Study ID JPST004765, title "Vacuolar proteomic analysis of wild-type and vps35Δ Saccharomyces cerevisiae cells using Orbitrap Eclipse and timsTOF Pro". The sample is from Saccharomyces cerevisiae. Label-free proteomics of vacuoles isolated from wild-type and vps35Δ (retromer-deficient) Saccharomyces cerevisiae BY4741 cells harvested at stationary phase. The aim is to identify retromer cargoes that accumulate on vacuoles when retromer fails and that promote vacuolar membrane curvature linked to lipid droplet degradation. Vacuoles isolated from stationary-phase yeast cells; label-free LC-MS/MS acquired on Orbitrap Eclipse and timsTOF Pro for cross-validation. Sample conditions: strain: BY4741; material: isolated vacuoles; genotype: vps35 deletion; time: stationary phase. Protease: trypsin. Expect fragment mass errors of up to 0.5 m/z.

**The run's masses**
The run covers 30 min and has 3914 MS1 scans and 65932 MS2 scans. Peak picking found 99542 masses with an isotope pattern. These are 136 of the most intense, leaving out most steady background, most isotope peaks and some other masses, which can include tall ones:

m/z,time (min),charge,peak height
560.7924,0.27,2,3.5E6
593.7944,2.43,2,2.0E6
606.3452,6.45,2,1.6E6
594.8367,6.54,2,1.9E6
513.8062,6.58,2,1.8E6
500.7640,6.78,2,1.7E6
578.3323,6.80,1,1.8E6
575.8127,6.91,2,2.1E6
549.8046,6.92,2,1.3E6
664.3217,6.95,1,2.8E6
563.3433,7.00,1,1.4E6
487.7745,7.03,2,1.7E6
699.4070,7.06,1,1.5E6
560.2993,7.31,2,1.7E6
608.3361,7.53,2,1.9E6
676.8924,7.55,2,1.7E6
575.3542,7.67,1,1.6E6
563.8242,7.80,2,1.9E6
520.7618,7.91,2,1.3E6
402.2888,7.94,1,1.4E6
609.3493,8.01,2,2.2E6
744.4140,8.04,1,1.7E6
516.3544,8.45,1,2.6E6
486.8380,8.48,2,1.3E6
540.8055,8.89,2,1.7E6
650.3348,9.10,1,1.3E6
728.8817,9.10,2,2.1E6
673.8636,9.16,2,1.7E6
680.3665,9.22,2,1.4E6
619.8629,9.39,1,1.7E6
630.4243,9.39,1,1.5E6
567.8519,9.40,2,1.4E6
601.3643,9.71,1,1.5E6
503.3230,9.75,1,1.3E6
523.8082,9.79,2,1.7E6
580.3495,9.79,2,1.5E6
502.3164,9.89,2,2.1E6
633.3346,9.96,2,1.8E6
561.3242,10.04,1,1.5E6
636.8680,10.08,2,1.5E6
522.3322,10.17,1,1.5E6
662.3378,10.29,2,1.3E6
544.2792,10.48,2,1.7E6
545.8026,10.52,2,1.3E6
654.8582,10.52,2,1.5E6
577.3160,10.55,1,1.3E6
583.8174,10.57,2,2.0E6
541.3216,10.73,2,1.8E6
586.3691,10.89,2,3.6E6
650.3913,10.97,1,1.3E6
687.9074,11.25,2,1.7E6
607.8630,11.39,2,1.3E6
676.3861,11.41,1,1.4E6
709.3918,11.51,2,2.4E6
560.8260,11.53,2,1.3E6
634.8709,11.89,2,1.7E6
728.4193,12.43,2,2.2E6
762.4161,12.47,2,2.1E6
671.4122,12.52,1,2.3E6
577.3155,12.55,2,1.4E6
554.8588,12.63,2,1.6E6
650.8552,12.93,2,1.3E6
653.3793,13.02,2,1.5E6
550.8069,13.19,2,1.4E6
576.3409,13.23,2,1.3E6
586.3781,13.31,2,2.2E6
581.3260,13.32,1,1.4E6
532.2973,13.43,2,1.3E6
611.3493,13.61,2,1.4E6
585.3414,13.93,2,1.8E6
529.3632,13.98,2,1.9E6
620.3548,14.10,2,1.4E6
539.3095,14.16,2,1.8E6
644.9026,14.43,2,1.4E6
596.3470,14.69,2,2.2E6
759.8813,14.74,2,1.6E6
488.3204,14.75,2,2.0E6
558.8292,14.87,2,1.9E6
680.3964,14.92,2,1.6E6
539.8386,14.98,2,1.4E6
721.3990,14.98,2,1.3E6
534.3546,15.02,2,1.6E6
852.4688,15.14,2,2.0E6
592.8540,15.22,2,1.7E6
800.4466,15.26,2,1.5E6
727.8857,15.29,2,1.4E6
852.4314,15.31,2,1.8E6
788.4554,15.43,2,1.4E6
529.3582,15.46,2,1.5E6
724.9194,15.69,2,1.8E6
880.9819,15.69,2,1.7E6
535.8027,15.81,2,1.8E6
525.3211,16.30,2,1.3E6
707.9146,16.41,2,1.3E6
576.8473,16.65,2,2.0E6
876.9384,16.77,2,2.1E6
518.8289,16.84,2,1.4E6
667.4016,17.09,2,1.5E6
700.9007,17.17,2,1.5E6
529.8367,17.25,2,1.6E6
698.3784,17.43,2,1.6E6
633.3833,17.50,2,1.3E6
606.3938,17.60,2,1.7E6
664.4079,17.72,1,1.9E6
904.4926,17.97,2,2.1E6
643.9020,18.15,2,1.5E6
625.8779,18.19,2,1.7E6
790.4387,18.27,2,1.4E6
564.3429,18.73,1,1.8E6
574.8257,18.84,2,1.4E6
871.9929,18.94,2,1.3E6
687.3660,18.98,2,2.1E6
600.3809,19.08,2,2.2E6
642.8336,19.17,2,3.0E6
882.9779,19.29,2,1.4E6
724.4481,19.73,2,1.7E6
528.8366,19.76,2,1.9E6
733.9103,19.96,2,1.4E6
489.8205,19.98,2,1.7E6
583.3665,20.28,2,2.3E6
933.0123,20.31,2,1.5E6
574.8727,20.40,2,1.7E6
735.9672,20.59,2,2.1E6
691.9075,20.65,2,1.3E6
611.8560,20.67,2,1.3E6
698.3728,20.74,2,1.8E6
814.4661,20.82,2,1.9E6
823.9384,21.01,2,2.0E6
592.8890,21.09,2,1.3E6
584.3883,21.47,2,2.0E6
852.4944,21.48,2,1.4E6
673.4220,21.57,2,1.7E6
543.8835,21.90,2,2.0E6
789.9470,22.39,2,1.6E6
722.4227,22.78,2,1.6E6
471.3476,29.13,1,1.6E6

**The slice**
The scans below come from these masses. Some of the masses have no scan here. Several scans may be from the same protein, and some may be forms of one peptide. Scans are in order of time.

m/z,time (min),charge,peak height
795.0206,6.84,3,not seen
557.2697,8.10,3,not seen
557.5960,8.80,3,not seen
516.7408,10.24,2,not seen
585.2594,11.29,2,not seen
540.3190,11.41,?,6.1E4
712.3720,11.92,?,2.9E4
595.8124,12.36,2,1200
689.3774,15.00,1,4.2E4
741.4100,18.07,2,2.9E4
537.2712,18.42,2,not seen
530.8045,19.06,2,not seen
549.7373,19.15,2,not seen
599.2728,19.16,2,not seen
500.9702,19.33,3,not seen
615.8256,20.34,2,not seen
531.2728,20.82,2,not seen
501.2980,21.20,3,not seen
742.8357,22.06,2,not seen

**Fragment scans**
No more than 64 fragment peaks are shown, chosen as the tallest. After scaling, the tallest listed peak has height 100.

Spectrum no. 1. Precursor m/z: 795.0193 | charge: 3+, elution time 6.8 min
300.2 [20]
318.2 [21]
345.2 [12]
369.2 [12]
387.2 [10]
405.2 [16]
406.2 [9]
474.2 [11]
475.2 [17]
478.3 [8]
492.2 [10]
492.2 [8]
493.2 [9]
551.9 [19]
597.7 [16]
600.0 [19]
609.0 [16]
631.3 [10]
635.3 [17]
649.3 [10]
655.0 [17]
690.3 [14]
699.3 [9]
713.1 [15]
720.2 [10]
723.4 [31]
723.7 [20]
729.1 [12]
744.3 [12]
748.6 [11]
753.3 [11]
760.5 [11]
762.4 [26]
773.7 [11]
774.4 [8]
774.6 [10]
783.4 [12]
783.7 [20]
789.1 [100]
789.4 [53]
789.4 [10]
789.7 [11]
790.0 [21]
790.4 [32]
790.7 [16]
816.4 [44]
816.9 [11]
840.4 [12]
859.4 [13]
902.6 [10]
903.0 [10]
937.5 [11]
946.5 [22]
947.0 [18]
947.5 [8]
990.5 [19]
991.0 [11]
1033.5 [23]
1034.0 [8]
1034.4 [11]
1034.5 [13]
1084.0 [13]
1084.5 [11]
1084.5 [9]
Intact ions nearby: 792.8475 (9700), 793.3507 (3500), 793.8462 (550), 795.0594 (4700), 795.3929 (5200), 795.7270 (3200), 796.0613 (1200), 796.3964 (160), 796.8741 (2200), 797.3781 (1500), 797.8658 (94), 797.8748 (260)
Matched peaks: 729.1 is y14^2 | 859.4 is y17^2 | 903.0 is y18^2 | 946.5 is y19^2 | 1033.5 is y21^2 | 1084.0 is y22^2 | 318.2 is b3 | 405.2 is b4 | 492.2 is b5 | 753.3 is b8 | 840.4 is b9 | 723.4 is b16^2 | 300.2 is b3-18 | 474.2 is b5-18 | 387.2 is b4-18 or y3-17 | 789.1 is prec-18^3
Best hit: TDTSSSSSSSSASSVSAHQPTQEK
Assignment confidence: very likely
Other contenders: none
From: Plasma membrane ATPase 1 (PMA1, P05030)

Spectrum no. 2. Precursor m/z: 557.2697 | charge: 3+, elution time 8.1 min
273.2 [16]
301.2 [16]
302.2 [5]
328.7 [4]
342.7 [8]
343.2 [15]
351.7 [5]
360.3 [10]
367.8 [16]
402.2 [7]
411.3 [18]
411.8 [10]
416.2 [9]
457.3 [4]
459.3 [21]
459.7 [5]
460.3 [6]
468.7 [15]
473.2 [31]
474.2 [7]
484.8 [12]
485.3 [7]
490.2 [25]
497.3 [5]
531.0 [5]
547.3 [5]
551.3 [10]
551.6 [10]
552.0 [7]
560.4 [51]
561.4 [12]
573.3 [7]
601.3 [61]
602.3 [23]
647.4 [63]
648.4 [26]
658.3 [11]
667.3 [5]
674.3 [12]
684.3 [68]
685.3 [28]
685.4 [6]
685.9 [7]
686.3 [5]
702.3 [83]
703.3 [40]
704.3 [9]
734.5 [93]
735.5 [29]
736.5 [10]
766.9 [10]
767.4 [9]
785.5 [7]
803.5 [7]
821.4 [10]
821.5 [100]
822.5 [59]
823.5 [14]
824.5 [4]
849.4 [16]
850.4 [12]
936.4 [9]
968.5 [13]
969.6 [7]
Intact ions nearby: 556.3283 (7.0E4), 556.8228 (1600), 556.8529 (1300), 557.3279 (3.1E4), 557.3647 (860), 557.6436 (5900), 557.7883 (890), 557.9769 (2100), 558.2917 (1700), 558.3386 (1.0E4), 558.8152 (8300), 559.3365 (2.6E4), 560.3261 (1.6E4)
Matched peaks: 360.3 is y2 | 459.3 is y3 | 560.4 is y4 | 647.4 is y5 | 734.5 is y6 | 367.8 is y6^2 | 821.5 is y7 | 411.3 is y7^2 | 968.5 is y8 | 484.8 is y8^2 | 766.9 is y13^2 | 301.2 is b2 | 473.2 is b4 | 601.3 is b5 | 702.3 is b6 | 849.4 is b7 | 936.4 is b8 | 468.7 is b8^2 | 803.5 is y7-18 | 402.2 is y7-18^2 | 684.3 is b6-18 | 416.2 is b7-18^2 | 459.7 is b8-18^2 | 273.2 is a2 | 573.3 is a5 | 674.3 is a6 | 551.3 is prec-18^3 | 474.2 is b4 iso1 | 561.4 is y4 iso1 | 602.3 is b5 iso1 | 648.4 is y5 iso1 | 703.3 is b6 iso1 | 735.5 is y6 iso1 | 822.5 is y7 iso1 | 969.6 is y8 iso1
Best hit: HYGDQTFSSSTVK(cam)R
Assignment confidence: likely
Other contenders: none
From: Plasma membrane ATPase 1 (PMA1, P05030), if the peptide is right

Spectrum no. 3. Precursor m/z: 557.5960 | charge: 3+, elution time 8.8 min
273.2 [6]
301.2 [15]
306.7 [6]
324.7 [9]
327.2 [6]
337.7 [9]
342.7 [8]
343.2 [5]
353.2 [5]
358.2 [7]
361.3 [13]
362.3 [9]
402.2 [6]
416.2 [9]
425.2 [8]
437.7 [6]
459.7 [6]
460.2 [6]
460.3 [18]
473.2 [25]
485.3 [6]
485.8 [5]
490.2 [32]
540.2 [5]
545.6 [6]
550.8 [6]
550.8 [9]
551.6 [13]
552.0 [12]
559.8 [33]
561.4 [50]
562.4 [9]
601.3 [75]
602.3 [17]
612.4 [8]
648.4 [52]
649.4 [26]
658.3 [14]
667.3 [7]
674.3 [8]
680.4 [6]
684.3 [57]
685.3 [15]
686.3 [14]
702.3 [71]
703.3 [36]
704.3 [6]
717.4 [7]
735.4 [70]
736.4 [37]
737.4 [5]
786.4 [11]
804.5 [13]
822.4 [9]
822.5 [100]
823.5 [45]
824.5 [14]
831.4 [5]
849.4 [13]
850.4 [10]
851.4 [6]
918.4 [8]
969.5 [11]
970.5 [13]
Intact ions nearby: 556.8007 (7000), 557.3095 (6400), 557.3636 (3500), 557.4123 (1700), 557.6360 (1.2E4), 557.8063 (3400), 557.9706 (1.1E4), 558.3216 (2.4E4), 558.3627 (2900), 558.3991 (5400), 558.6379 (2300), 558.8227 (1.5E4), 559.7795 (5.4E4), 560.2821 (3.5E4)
Matched peaks: 361.3 is y2 | 460.3 is y3 | 561.4 is y4 | 648.4 is y5 | 324.7 is y5^2 | 735.4 is y6 | 822.5 is y7 | 969.5 is y8 | 485.3 is y8^2 | 301.2 is b2 | 358.2 is b3 | 473.2 is b4 | 601.3 is b5 | 702.3 is b6 | 849.4 is b7 | 425.2 is b7^2 | 343.2 is y2-18 | 717.4 is y6-18 | 804.5 is y7-18 | 684.3 is b6-18 | 831.4 is b7-18 | 416.2 is b7-18^2 | 918.4 is b8-18 | 459.7 is b8-18^2 | 273.2 is a2 | 674.3 is a6 | 551.6 is prec-18^3 | 562.4 is y4 iso1 | 602.3 is b5 iso1 | 649.4 is y5 iso1 | 703.3 is b6 iso1 | 736.4 is y6 iso1 | 823.5 is y7 iso1
Best hit: HYGDQTFSSSTVK(cm)R
Assignment confidence: likely
Other contenders: none
From: Plasma membrane ATPase 1 (PMA1, P05030), if the peptide is right

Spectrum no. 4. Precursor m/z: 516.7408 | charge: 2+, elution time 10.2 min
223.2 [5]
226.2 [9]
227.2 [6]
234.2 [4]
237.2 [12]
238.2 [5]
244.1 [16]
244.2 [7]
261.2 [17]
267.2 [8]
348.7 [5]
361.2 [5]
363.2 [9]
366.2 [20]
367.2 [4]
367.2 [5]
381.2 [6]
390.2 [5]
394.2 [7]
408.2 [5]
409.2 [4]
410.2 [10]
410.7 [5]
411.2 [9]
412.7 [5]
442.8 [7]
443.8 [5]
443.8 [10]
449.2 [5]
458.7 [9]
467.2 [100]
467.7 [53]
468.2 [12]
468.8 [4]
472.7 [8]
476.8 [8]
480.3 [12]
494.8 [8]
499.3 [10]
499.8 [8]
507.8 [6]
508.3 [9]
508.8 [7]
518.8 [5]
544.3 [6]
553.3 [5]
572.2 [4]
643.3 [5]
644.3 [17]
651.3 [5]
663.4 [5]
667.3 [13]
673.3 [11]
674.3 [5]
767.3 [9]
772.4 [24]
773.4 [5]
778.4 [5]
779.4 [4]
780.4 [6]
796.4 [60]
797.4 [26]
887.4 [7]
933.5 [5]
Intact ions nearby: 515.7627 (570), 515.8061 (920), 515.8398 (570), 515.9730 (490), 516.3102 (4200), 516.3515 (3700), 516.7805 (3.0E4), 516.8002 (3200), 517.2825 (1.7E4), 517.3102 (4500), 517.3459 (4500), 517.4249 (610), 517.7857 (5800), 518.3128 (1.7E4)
Matched peaks: 261.2 is y2 | 390.2 is y3 | 553.3 is y4 | 667.3 is y5 | 796.4 is y6 | 933.5 is y7 | 467.2 is y7^2 | 237.2 is b2 | 366.2 is b3 | 480.3 is b4 | 643.3 is b5 | 772.4 is b6 | 443.8 is b7^2 | 244.1 is y2-17 | 778.4 is y6-18 | 507.8 is prec-18^2 | 367.2 is b3 iso1 | 773.4 is b6 iso1 | 797.4 is y6 iso1
Best hit: VHENYENK
Assignment confidence: near certain
Other contenders: none
From: Plasma membrane ATPase 1 (PMA1, P05030) (or a close relative)

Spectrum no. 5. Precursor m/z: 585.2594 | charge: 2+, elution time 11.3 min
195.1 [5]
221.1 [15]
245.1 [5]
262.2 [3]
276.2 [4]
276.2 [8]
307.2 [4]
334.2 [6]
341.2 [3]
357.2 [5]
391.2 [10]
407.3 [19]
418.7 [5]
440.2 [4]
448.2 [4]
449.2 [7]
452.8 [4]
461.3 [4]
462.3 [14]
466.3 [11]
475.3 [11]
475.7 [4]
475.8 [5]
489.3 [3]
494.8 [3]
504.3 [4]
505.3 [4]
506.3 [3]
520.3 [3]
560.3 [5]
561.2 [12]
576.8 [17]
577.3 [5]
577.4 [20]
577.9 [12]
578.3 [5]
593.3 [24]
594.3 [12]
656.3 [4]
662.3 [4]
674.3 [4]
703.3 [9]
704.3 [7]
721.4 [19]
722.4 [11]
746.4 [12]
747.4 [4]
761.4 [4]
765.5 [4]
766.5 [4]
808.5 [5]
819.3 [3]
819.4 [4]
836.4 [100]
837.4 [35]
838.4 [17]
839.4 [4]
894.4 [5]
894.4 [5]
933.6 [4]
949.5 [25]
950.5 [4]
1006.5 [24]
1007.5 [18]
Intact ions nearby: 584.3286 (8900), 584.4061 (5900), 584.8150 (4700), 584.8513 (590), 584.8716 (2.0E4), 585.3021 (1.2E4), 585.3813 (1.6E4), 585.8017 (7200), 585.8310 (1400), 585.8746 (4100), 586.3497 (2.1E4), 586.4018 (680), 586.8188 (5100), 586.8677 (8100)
Matched peaks: 276.2 is y2 | 391.2 is y3 | 462.3 is y4 | 593.3 is y5 | 721.4 is y6 | 836.4 is y7 | 418.7 is y7^2 | 949.5 is y8 | 475.3 is y8^2 | 1006.5 is y9 | 221.1 is b2 | 334.2 is b3 | 449.2 is b4 | 577.4 is b5 | 894.4 is b8 | 703.3 is y6-18 | 819.4 is y7-17 | 466.3 is y8-18^2 | 560.3 is b5-17 | 761.4 is b7-18 | 594.3 is y5 iso1 | 722.4 is y6 iso1 | 837.4 is y7 iso1 | 950.5 is y8 iso1 | 1007.5 is y9 iso1
Best hit: YGLN(deam)QMADEK
Assignment confidence: very likely
Other contenders: YGLNQ(deam)MADEK [long shot]
Same sequence; the site is what is uncertain.
From: Plasma membrane ATPase 1 (PMA1, P05030)

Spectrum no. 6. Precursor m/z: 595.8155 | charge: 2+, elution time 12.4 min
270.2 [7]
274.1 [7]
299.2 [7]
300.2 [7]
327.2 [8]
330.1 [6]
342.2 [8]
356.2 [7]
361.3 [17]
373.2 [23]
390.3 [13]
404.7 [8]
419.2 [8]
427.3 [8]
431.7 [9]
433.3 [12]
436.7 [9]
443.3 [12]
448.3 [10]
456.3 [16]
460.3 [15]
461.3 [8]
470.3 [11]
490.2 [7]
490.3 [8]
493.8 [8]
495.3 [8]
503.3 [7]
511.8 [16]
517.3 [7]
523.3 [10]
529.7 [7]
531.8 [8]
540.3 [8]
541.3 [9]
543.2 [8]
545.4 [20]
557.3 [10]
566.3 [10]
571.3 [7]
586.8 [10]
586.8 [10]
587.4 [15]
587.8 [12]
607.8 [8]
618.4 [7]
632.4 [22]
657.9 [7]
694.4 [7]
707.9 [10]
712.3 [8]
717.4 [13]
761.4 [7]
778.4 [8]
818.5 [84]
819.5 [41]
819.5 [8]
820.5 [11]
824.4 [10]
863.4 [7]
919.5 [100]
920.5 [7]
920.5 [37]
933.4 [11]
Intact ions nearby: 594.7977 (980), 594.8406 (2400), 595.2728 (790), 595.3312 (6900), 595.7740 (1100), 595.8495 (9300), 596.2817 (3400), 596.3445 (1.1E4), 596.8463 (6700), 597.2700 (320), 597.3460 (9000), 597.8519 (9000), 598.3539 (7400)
Matched peaks: 361.3 is y3 | 545.4 is y5 | 632.4 is y6 | 761.4 is y7 | 818.5 is y8 | 919.5 is y9 | 460.3 is y9^2 | 373.2 is b4 | 356.2 is b4-17 | 541.3 is b6-18 | 618.4 is a7 | 586.8 is prec-18^2 | 819.5 is y8 iso1 | 920.5 is y9 iso1
Best hit: SAITGESLAVDK
Assignment confidence: near certain
Other contenders: none
From: Plasma membrane ATPase 1 (PMA1, P05030)

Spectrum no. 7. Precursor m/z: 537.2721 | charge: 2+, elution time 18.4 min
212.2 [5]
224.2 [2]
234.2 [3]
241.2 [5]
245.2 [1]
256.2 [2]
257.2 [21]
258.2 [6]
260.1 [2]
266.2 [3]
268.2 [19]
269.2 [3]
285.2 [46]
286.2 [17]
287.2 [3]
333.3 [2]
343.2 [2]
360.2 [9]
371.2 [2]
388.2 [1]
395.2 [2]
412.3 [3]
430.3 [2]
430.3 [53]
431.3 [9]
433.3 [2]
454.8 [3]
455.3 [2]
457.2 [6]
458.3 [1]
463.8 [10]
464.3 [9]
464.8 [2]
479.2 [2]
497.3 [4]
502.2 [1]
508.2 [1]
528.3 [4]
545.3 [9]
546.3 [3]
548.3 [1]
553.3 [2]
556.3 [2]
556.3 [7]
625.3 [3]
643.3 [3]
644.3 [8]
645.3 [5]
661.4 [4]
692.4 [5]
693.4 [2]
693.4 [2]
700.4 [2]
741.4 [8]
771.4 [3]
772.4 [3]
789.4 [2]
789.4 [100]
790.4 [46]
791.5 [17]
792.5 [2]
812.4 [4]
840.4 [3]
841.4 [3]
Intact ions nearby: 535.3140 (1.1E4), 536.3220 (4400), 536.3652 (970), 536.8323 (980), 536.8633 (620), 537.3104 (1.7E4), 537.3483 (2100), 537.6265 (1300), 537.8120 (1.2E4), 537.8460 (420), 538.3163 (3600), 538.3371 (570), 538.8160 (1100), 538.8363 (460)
Matched peaks: 234.2 is y2 | 333.3 is y3 | 430.3 is y4 | 545.3 is y5 | 692.4 is y6 | 789.4 is y7 | 463.8 is y8^2 | 285.2 is b2 | 644.3 is b5 | 741.4 is b6 | 840.4 is b7 | 412.3 is y4-18 | 771.4 is y7-18 | 772.4 is y7-17 | 268.2 is b2-17 | 257.2 is a2 | 812.4 is a7 | 431.3 is y4 iso1 | 546.3 is y5 iso1 | 693.4 is y6 iso1 | 790.4 is y7 iso1
Best hit: FHPFDPVSK
Assignment confidence: near certain
Other contenders: none
From: Plasma membrane ATPase 1 (PMA1, P05030) (or a close relative)

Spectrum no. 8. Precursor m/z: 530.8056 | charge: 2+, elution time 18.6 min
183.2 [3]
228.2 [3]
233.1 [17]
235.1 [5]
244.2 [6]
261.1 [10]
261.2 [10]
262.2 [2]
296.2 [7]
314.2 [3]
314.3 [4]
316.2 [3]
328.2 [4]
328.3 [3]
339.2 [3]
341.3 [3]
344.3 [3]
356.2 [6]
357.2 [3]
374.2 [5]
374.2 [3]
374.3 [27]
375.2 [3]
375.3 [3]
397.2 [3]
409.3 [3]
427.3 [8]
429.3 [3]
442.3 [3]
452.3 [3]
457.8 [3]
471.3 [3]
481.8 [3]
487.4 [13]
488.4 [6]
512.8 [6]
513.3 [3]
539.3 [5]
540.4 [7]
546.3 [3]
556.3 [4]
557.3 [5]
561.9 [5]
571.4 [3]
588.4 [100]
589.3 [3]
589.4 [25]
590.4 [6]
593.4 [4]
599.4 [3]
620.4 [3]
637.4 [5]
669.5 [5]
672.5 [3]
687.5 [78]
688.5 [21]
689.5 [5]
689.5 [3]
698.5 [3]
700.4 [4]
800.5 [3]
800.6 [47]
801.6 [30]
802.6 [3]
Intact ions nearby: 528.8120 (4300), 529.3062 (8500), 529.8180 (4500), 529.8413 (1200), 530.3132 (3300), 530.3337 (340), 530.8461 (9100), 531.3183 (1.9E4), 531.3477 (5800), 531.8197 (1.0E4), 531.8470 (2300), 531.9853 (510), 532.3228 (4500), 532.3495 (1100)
Matched peaks: 487.4 is y4 | 588.4 is y5 | 687.5 is y6 | 800.6 is y7 | 571.4 is y5-17 | 556.3 is b5-18 | 233.1 is a2 | 261.1 is b2 or y2 | 374.3 is y3 or b3 | 589.3 is y5 iso1 | 688.5 is y6 iso1 | 801.6 is y7 iso1
Best hit: EMLVTLINK
Assignment confidence: near certain
Other contenders: none
From: Protein SRL2 (SRL2, Q12020)

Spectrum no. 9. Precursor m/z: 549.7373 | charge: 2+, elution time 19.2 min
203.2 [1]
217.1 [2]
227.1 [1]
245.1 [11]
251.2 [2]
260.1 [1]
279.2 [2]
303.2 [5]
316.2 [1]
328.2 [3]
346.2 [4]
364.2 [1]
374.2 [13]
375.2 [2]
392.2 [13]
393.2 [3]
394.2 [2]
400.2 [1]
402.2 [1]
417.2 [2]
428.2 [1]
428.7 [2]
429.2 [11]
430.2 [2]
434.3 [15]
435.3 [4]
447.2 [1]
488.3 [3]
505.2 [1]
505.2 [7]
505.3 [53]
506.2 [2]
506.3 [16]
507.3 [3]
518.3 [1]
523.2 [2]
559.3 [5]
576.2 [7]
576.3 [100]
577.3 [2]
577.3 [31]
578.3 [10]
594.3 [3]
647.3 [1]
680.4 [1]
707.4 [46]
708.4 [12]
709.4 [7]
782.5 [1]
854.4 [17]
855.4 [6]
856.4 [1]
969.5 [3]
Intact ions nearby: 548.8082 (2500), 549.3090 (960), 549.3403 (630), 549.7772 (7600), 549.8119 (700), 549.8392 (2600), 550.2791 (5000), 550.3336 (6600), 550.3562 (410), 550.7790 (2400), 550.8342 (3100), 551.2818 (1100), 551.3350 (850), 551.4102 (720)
Matched peaks: 303.2 is y2 | 434.3 is y3 | 505.3 is y4 | 576.3 is y5 | 707.4 is y6 | 854.4 is y7 | 969.5 is y8 | 245.1 is b2 | 392.2 is b3 | 523.2 is b4 | 594.3 is b5 | 417.2 is y3-17 | 488.3 is y4-17 | 559.3 is y5-17 | 374.2 is b3-18 | 217.1 is a2 | 375.2 is b3-18 iso1 | 393.2 is b3 iso1 | 435.3 is y3 iso1 | 506.2 is y4 iso1 | 577.3 is y5 iso1 | 708.4 is y6 iso1 | 855.4 is y7 iso1
Best hit: EDFMAAMQR
Assignment confidence: near certain
Other contenders: none
From: Plasma membrane ATPase 1 (PMA1, P05030) (or a close relative)

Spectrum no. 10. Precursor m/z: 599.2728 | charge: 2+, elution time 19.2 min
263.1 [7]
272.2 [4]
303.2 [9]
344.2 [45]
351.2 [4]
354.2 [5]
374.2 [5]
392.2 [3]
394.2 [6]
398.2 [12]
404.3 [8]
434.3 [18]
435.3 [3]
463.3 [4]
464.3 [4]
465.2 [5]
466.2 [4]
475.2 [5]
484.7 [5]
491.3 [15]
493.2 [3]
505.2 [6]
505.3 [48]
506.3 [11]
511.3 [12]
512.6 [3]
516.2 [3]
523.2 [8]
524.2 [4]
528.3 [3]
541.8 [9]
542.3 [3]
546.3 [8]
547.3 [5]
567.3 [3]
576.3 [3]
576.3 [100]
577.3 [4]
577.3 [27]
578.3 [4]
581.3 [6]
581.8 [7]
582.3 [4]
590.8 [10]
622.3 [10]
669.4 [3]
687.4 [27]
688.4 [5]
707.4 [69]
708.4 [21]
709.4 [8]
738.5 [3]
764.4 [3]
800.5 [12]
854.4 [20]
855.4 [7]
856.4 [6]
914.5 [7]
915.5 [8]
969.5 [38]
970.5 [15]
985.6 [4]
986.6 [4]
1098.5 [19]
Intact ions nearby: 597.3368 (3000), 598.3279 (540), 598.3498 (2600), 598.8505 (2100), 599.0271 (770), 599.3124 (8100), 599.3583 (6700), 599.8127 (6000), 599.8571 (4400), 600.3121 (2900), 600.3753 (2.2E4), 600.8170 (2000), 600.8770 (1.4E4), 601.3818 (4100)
Compared with scan 9, this peptide measures about 99.07 Da heavier. Shared peaks include scan 9's y2, y3, y4, y5, y6, y7 and y8. Shifted by that mass: that scan's b2 to 344.2 (b3 here), b3 to 491.3 (b4 here), b4 to 622.3 (b5 here).
Matched peaks: 303.2 is y2 | 434.3 is y3 | 505.3 is y4 | 576.3 is y5 | 707.4 is y6 | 354.2 is y6^2 | 854.4 is y7 | 969.5 is y8 | 1098.5 is y9 | 344.2 is b3 | 491.3 is b4 | 622.3 is b5 | 764.4 is b7 | 463.3 is a4 | 435.3 is y3 iso1 | 506.3 is y4 iso1 | 577.3 is y5 iso1 | 708.4 is y6 iso1 | 855.4 is y7 iso1 | 970.5 is y8 iso1
Best hit: VEDFMAAMQR
Assignment confidence: near certain
Other contenders: none
From: Plasma membrane ATPase 1 (PMA1, P05030) (or a close relative)

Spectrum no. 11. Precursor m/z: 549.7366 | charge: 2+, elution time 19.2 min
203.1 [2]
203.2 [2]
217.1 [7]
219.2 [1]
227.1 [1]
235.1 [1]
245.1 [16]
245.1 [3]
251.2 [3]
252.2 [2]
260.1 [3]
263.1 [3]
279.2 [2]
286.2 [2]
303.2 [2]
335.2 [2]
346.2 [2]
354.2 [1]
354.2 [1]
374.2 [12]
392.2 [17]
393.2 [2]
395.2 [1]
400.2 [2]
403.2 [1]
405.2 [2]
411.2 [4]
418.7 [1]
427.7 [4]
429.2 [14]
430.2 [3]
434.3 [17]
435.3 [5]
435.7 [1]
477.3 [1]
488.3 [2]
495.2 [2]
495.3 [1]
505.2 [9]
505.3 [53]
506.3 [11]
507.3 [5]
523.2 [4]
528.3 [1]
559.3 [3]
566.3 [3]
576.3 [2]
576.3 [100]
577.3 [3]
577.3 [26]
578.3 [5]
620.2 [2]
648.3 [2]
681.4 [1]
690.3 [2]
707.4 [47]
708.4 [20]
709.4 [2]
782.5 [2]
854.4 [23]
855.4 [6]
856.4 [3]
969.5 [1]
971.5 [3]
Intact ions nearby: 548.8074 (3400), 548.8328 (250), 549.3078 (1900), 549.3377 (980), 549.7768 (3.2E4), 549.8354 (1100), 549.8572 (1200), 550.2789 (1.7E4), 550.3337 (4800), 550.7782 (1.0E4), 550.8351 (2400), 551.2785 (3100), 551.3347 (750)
Same precursor as scan 9 and at about the same time. Shared peaks include that scan's b3, b4, y2, y3, y4, y5, y6 and y7.
Matched peaks: 303.2 is y2 | 434.3 is y3 | 505.3 is y4 | 576.3 is y5 | 707.4 is y6 | 854.4 is y7 | 427.7 is y7^2 | 245.1 is b2 | 392.2 is b3 | 523.2 is b4 | 488.3 is y4-17 | 559.3 is y5-17 | 690.3 is y6-17 | 374.2 is b3-18 | 217.1 is a2 | 495.2 is a4 | 566.3 is a5 | 393.2 is b3 iso1 | 435.3 is y3 iso1 | 506.3 is y4 iso1 | 708.4 is y6 iso1 | 855.4 is y7 iso1
Best hit: EDFMAAMQR
Assignment confidence: near certain
Other contenders: none
From: Plasma membrane ATPase 1 (PMA1, P05030) (or a close relative)

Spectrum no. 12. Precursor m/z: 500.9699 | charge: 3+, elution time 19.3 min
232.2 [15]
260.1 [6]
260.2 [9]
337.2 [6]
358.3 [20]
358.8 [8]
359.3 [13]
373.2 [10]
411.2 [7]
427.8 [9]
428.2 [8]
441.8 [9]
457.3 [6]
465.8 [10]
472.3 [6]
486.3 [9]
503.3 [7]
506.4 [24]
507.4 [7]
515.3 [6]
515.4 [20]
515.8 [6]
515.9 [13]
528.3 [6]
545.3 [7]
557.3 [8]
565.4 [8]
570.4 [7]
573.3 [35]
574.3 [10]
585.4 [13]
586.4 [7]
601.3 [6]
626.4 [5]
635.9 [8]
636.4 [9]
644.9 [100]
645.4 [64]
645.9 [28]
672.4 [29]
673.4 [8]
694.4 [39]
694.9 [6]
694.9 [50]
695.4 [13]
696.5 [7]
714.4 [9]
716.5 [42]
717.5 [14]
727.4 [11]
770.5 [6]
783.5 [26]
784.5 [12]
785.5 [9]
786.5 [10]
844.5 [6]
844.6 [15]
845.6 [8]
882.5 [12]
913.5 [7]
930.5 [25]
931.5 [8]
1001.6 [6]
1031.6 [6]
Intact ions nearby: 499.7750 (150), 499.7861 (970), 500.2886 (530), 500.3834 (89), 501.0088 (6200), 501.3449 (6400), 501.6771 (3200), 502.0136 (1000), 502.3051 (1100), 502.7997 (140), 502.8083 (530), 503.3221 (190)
Matched peaks: 260.2 is y2 | 359.3 is y3 | 506.4 is y4 | 716.5 is y6 | 358.8 is y6^2 | 844.6 is y8 | 515.4 is y9^2 | 565.4 is y10^2 | 644.9 is y11^2 | 694.4 is y12^2 | 373.2 is b3 | 472.3 is b4 | 714.4 is b6 | 882.5 is b8 | 441.8 is b8^2 | 601.3 is y5-18 | 770.5 is y7-17 | 507.4 is y4 iso1 | 717.5 is y6 iso1 | 845.6 is y8 iso1
Best hit: IVC(cam)VK(cam)GAPLFVLK
Assignment confidence: very likely
Other contenders: none
From: Plasma membrane ATPase 1 (PMA1, P05030) (or a close relative)

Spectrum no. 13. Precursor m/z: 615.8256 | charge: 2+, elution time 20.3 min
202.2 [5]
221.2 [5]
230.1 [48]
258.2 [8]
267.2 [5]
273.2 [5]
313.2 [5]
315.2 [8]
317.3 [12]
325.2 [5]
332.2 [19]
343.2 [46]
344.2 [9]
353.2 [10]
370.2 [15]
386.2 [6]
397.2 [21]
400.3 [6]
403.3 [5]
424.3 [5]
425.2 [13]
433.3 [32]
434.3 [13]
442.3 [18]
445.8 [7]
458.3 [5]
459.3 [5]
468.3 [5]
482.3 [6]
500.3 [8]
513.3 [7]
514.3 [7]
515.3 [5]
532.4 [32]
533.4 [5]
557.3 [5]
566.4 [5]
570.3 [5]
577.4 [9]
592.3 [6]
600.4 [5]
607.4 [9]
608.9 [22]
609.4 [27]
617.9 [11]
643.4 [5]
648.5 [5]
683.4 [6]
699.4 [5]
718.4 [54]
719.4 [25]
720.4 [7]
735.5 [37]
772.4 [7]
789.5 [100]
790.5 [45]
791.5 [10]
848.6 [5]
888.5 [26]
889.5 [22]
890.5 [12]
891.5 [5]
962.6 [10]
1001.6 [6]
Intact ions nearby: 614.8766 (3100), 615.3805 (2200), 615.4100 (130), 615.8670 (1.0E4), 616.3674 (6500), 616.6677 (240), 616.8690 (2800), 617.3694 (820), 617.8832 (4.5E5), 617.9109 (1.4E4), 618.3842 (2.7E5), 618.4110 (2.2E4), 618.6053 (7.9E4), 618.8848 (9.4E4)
Matched peaks: 332.2 is y3 | 433.3 is y4 | 532.4 is y5 | 718.4 is y6 | 789.5 is y7 | 888.5 is y8 | 1001.6 is y9 | 230.1 is b2 | 343.2 is b3 | 442.3 is b4 | 513.3 is b5 | 699.4 is b6 | 772.4 is y7-17 | 325.2 is b3-18 | 424.3 is b4-18 | 425.2 is b4-17 | 202.2 is a2 | 315.2 is a3 or y3-17 | 533.4 is y5 iso1 | 719.4 is y6 iso1 | 790.5 is y7 iso1
Best hit: DNLVAWVTQGK
Assignment confidence: near certain
Other contenders: none
From: Protein SRL2 (SRL2, Q12020)

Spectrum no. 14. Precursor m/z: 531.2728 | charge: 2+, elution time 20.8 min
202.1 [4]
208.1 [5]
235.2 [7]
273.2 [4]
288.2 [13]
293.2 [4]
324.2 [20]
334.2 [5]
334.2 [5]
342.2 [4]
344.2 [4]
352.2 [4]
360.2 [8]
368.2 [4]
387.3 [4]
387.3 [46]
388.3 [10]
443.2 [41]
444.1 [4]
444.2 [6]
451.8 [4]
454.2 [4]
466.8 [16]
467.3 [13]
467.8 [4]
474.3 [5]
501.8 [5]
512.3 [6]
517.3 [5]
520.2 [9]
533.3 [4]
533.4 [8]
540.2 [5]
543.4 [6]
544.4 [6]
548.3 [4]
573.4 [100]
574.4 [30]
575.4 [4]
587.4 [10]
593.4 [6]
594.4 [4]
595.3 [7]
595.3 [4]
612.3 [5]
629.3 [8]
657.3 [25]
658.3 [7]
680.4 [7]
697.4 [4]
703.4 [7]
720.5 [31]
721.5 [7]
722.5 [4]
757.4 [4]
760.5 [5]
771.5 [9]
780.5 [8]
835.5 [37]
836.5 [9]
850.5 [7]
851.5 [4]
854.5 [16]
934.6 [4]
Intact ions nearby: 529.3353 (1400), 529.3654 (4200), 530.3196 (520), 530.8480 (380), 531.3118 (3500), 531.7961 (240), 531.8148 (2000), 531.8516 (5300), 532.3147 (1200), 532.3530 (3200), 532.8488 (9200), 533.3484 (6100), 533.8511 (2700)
Matched peaks: 288.2 is y2 | 387.3 is y3 | 573.4 is y4 | 720.5 is y5 | 835.5 is y6 | 466.8 is y7^2 | 342.2 is b3 | 703.4 is y5-17 | 324.2 is b3-18 | 657.3 is b5-18 | 388.3 is y3 iso1 | 574.4 is y4 iso1 | 658.3 is b5-18 iso1 | 721.5 is y5 iso1 | 836.5 is y6 iso1
Best hit: EPDFWVIR
Assignment confidence: near certain
Other contenders: none
From: Mediator of RNA polymerase II transcription subunit 6 (MED6, P38782)

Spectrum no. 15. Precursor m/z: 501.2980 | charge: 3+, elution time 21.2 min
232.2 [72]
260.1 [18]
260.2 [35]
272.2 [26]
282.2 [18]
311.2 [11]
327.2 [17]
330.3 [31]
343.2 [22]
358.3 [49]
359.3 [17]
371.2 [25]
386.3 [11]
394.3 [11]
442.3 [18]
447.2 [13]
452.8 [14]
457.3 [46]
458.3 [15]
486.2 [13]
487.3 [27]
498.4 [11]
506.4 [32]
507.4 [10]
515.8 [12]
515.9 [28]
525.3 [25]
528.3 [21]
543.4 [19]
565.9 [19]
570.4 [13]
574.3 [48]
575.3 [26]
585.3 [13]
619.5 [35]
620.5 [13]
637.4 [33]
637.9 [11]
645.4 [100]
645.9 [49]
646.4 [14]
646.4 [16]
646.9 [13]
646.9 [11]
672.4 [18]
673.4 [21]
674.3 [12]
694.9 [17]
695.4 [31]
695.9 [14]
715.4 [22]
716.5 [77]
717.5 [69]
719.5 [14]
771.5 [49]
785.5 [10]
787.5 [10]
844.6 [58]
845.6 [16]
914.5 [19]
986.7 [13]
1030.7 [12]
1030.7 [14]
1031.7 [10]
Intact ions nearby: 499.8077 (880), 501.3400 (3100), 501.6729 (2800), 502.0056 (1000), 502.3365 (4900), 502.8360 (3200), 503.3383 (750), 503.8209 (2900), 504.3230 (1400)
Compared with scan 12, the neutral mass is about 0.98 Da heavier. The peaks in common include scan 12's b8^2, y2, y4, y6, y8, y9^2, y11^2 and y12^2.
Matched peaks: 260.2 is y2 | 506.4 is y4 | 619.5 is y5 | 716.5 is y6 | 787.5 is y7 | 844.6 is y8 | 1030.7 is y9 | 515.9 is y9^2 | 645.4 is y11^2 | 694.9 is y12^2 | 715.4 is b6 | 358.3 is b6^2 | 442.3 is b8^2 | 507.4 is y4 iso1 | 620.5 is y5 iso1 | 845.6 is y8 iso1 | 1031.7 is y9 iso1
Best hit: IVC(cam)VK(cm)GAPLFVLK
Assignment confidence: likely
Other contenders: none
From: Plasma membrane ATPase 1 (PMA1, P05030) (or a close relative), if the peptide is right

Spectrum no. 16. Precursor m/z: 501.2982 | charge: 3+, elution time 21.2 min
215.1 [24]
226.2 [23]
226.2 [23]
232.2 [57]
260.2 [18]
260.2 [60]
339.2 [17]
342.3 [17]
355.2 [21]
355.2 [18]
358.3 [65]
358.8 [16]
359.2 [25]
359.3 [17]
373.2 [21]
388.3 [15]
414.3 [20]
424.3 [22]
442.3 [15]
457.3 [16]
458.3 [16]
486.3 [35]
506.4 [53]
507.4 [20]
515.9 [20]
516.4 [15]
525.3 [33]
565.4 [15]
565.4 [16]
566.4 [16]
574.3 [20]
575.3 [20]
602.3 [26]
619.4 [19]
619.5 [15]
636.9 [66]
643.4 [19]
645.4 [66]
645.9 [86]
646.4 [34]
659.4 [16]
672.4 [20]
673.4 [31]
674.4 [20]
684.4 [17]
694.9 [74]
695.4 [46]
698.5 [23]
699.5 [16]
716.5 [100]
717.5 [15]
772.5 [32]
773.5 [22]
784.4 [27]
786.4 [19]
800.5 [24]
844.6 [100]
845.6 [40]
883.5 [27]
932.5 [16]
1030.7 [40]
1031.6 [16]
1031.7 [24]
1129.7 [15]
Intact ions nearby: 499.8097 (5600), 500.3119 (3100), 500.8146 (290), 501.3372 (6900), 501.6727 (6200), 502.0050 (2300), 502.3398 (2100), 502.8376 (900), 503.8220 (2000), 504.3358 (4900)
Relative to scan 12, the neutral mass is about 0.98 Da heavier. The peaks in common include scan 12's y3, y4, y6, y8, y9^2, y10^2, y11^2 and y12^2.
Matched peaks: 260.2 is y2 | 359.3 is y3 | 506.4 is y4 | 619.4 is y5 | 716.5 is y6 | 844.6 is y8 | 1030.7 is y9 | 515.9 is y9^2 | 1129.7 is y10 | 565.4 is y10^2 | 645.4 is y11^2 | 694.9 is y12^2 | 373.2 is b3 | 358.3 is b6^2 | 786.4 is b7 | 883.5 is b8 | 442.3 is b8^2 | 342.3 is y3-17 | 355.2 is b3-18 | 507.4 is y4 iso1 | 717.5 is y6 iso1 | 845.6 is y8 iso1 | 1031.6 is y9 iso1
Best hit: IVC(cam)VK(cm)GAPLFVLK
Assignment confidence: likely
Other contenders: none
From: Plasma membrane ATPase 1 (PMA1, P05030) (or a close relative), if the peptide is right

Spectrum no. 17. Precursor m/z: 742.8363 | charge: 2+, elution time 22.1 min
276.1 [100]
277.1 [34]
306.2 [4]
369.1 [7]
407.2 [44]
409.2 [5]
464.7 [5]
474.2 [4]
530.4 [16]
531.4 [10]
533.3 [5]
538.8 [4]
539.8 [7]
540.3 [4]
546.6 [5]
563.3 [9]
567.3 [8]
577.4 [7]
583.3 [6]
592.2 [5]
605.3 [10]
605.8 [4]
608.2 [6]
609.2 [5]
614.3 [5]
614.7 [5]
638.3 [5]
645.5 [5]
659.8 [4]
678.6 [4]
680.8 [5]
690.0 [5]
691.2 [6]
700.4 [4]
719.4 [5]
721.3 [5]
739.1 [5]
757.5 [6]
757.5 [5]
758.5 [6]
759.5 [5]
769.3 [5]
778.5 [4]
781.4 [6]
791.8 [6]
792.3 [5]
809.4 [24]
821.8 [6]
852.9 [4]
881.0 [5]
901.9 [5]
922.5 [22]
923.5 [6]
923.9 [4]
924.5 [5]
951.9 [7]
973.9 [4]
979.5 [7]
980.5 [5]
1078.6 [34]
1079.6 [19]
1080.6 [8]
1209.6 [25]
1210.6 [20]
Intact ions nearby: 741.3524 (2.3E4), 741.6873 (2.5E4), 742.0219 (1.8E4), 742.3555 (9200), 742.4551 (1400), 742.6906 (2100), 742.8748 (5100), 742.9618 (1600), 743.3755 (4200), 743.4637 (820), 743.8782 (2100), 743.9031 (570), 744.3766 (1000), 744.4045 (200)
Matched peaks: 276.1 is y2 | 407.2 is y3 | 563.3 is y5 | 567.3 is b5 | 809.4 is b7 | 922.5 is b8 | 979.5 is b9 | 1078.6 is b10 | 1209.6 is b11 | 605.3 is b11^2 | 781.4 is a7 | 923.5 is b8 iso1 | 980.5 is b9 iso1 | 1079.6 is b10 iso1 | 1210.6 is b11 iso1
Best hit: GEGHWEILGVMPC(cam)
Assignment confidence: near certain
Other contenders: none
From: Plasma membrane ATPase 1 (PMA1, P05030) (or a close relative)

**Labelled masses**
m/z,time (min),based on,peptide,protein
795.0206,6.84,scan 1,TDTSSSSSSSSASSVSAHQPTQEK,PMA1
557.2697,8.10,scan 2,HYGDQTFSSSTVK(cam)R (uncertain),"PMA1, if the peptide is right"
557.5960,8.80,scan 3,HYGDQTFSSSTVK(cm)R (uncertain),"PMA1, if the peptide is right"
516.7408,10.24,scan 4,VHENYENK,PMA1 (or a close relative)
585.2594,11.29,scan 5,YGLN(deam)QMADEK (site uncertain),PMA1
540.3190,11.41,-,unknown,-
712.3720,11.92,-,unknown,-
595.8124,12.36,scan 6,SAITGESLAVDK,PMA1
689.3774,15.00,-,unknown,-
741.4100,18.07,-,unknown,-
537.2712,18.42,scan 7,FHPFDPVSK,PMA1 (or a close relative)
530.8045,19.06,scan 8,EMLVTLINK,SRL2
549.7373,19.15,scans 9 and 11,EDFMAAMQR,PMA1 (or a close relative)
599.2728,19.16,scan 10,VEDFMAAMQR,PMA1 (or a close relative)
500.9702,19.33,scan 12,IVC(cam)VK(cam)GAPLFVLK,PMA1 (or a close relative)
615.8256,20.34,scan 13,DNLVAWVTQGK,SRL2
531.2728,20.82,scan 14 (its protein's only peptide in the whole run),EPDFWVIR,MED6 (rests on one peptide)
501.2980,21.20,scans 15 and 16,IVC(cam)VK(cm)GAPLFVLK (uncertain),"PMA1 (or a close relative), if the peptide is right"
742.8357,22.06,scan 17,GEGHWEILGVMPC(cam),PMA1 (or a close relative)

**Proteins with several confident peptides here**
- Scans 1, 4, 5, 6, 7, 9, 10, 11, 12 and 17: 9 peptides of Plasma membrane ATPase 1 (PMA1, P05030). These scans cover residues 2-25, 100-109, 228-239, 448-456, 470-482, 494-501, 520-532 and 900-909 of its 918 residues. 6 of the peptides could also come from a close relative. Scans 2, 3, 15 and 16 may belong here too.
- Scans 8 and 13: 2 peptides of Protein SRL2 (SRL2, Q12020). These scans cover residues 215-225 and 384-392 of its 392 residues.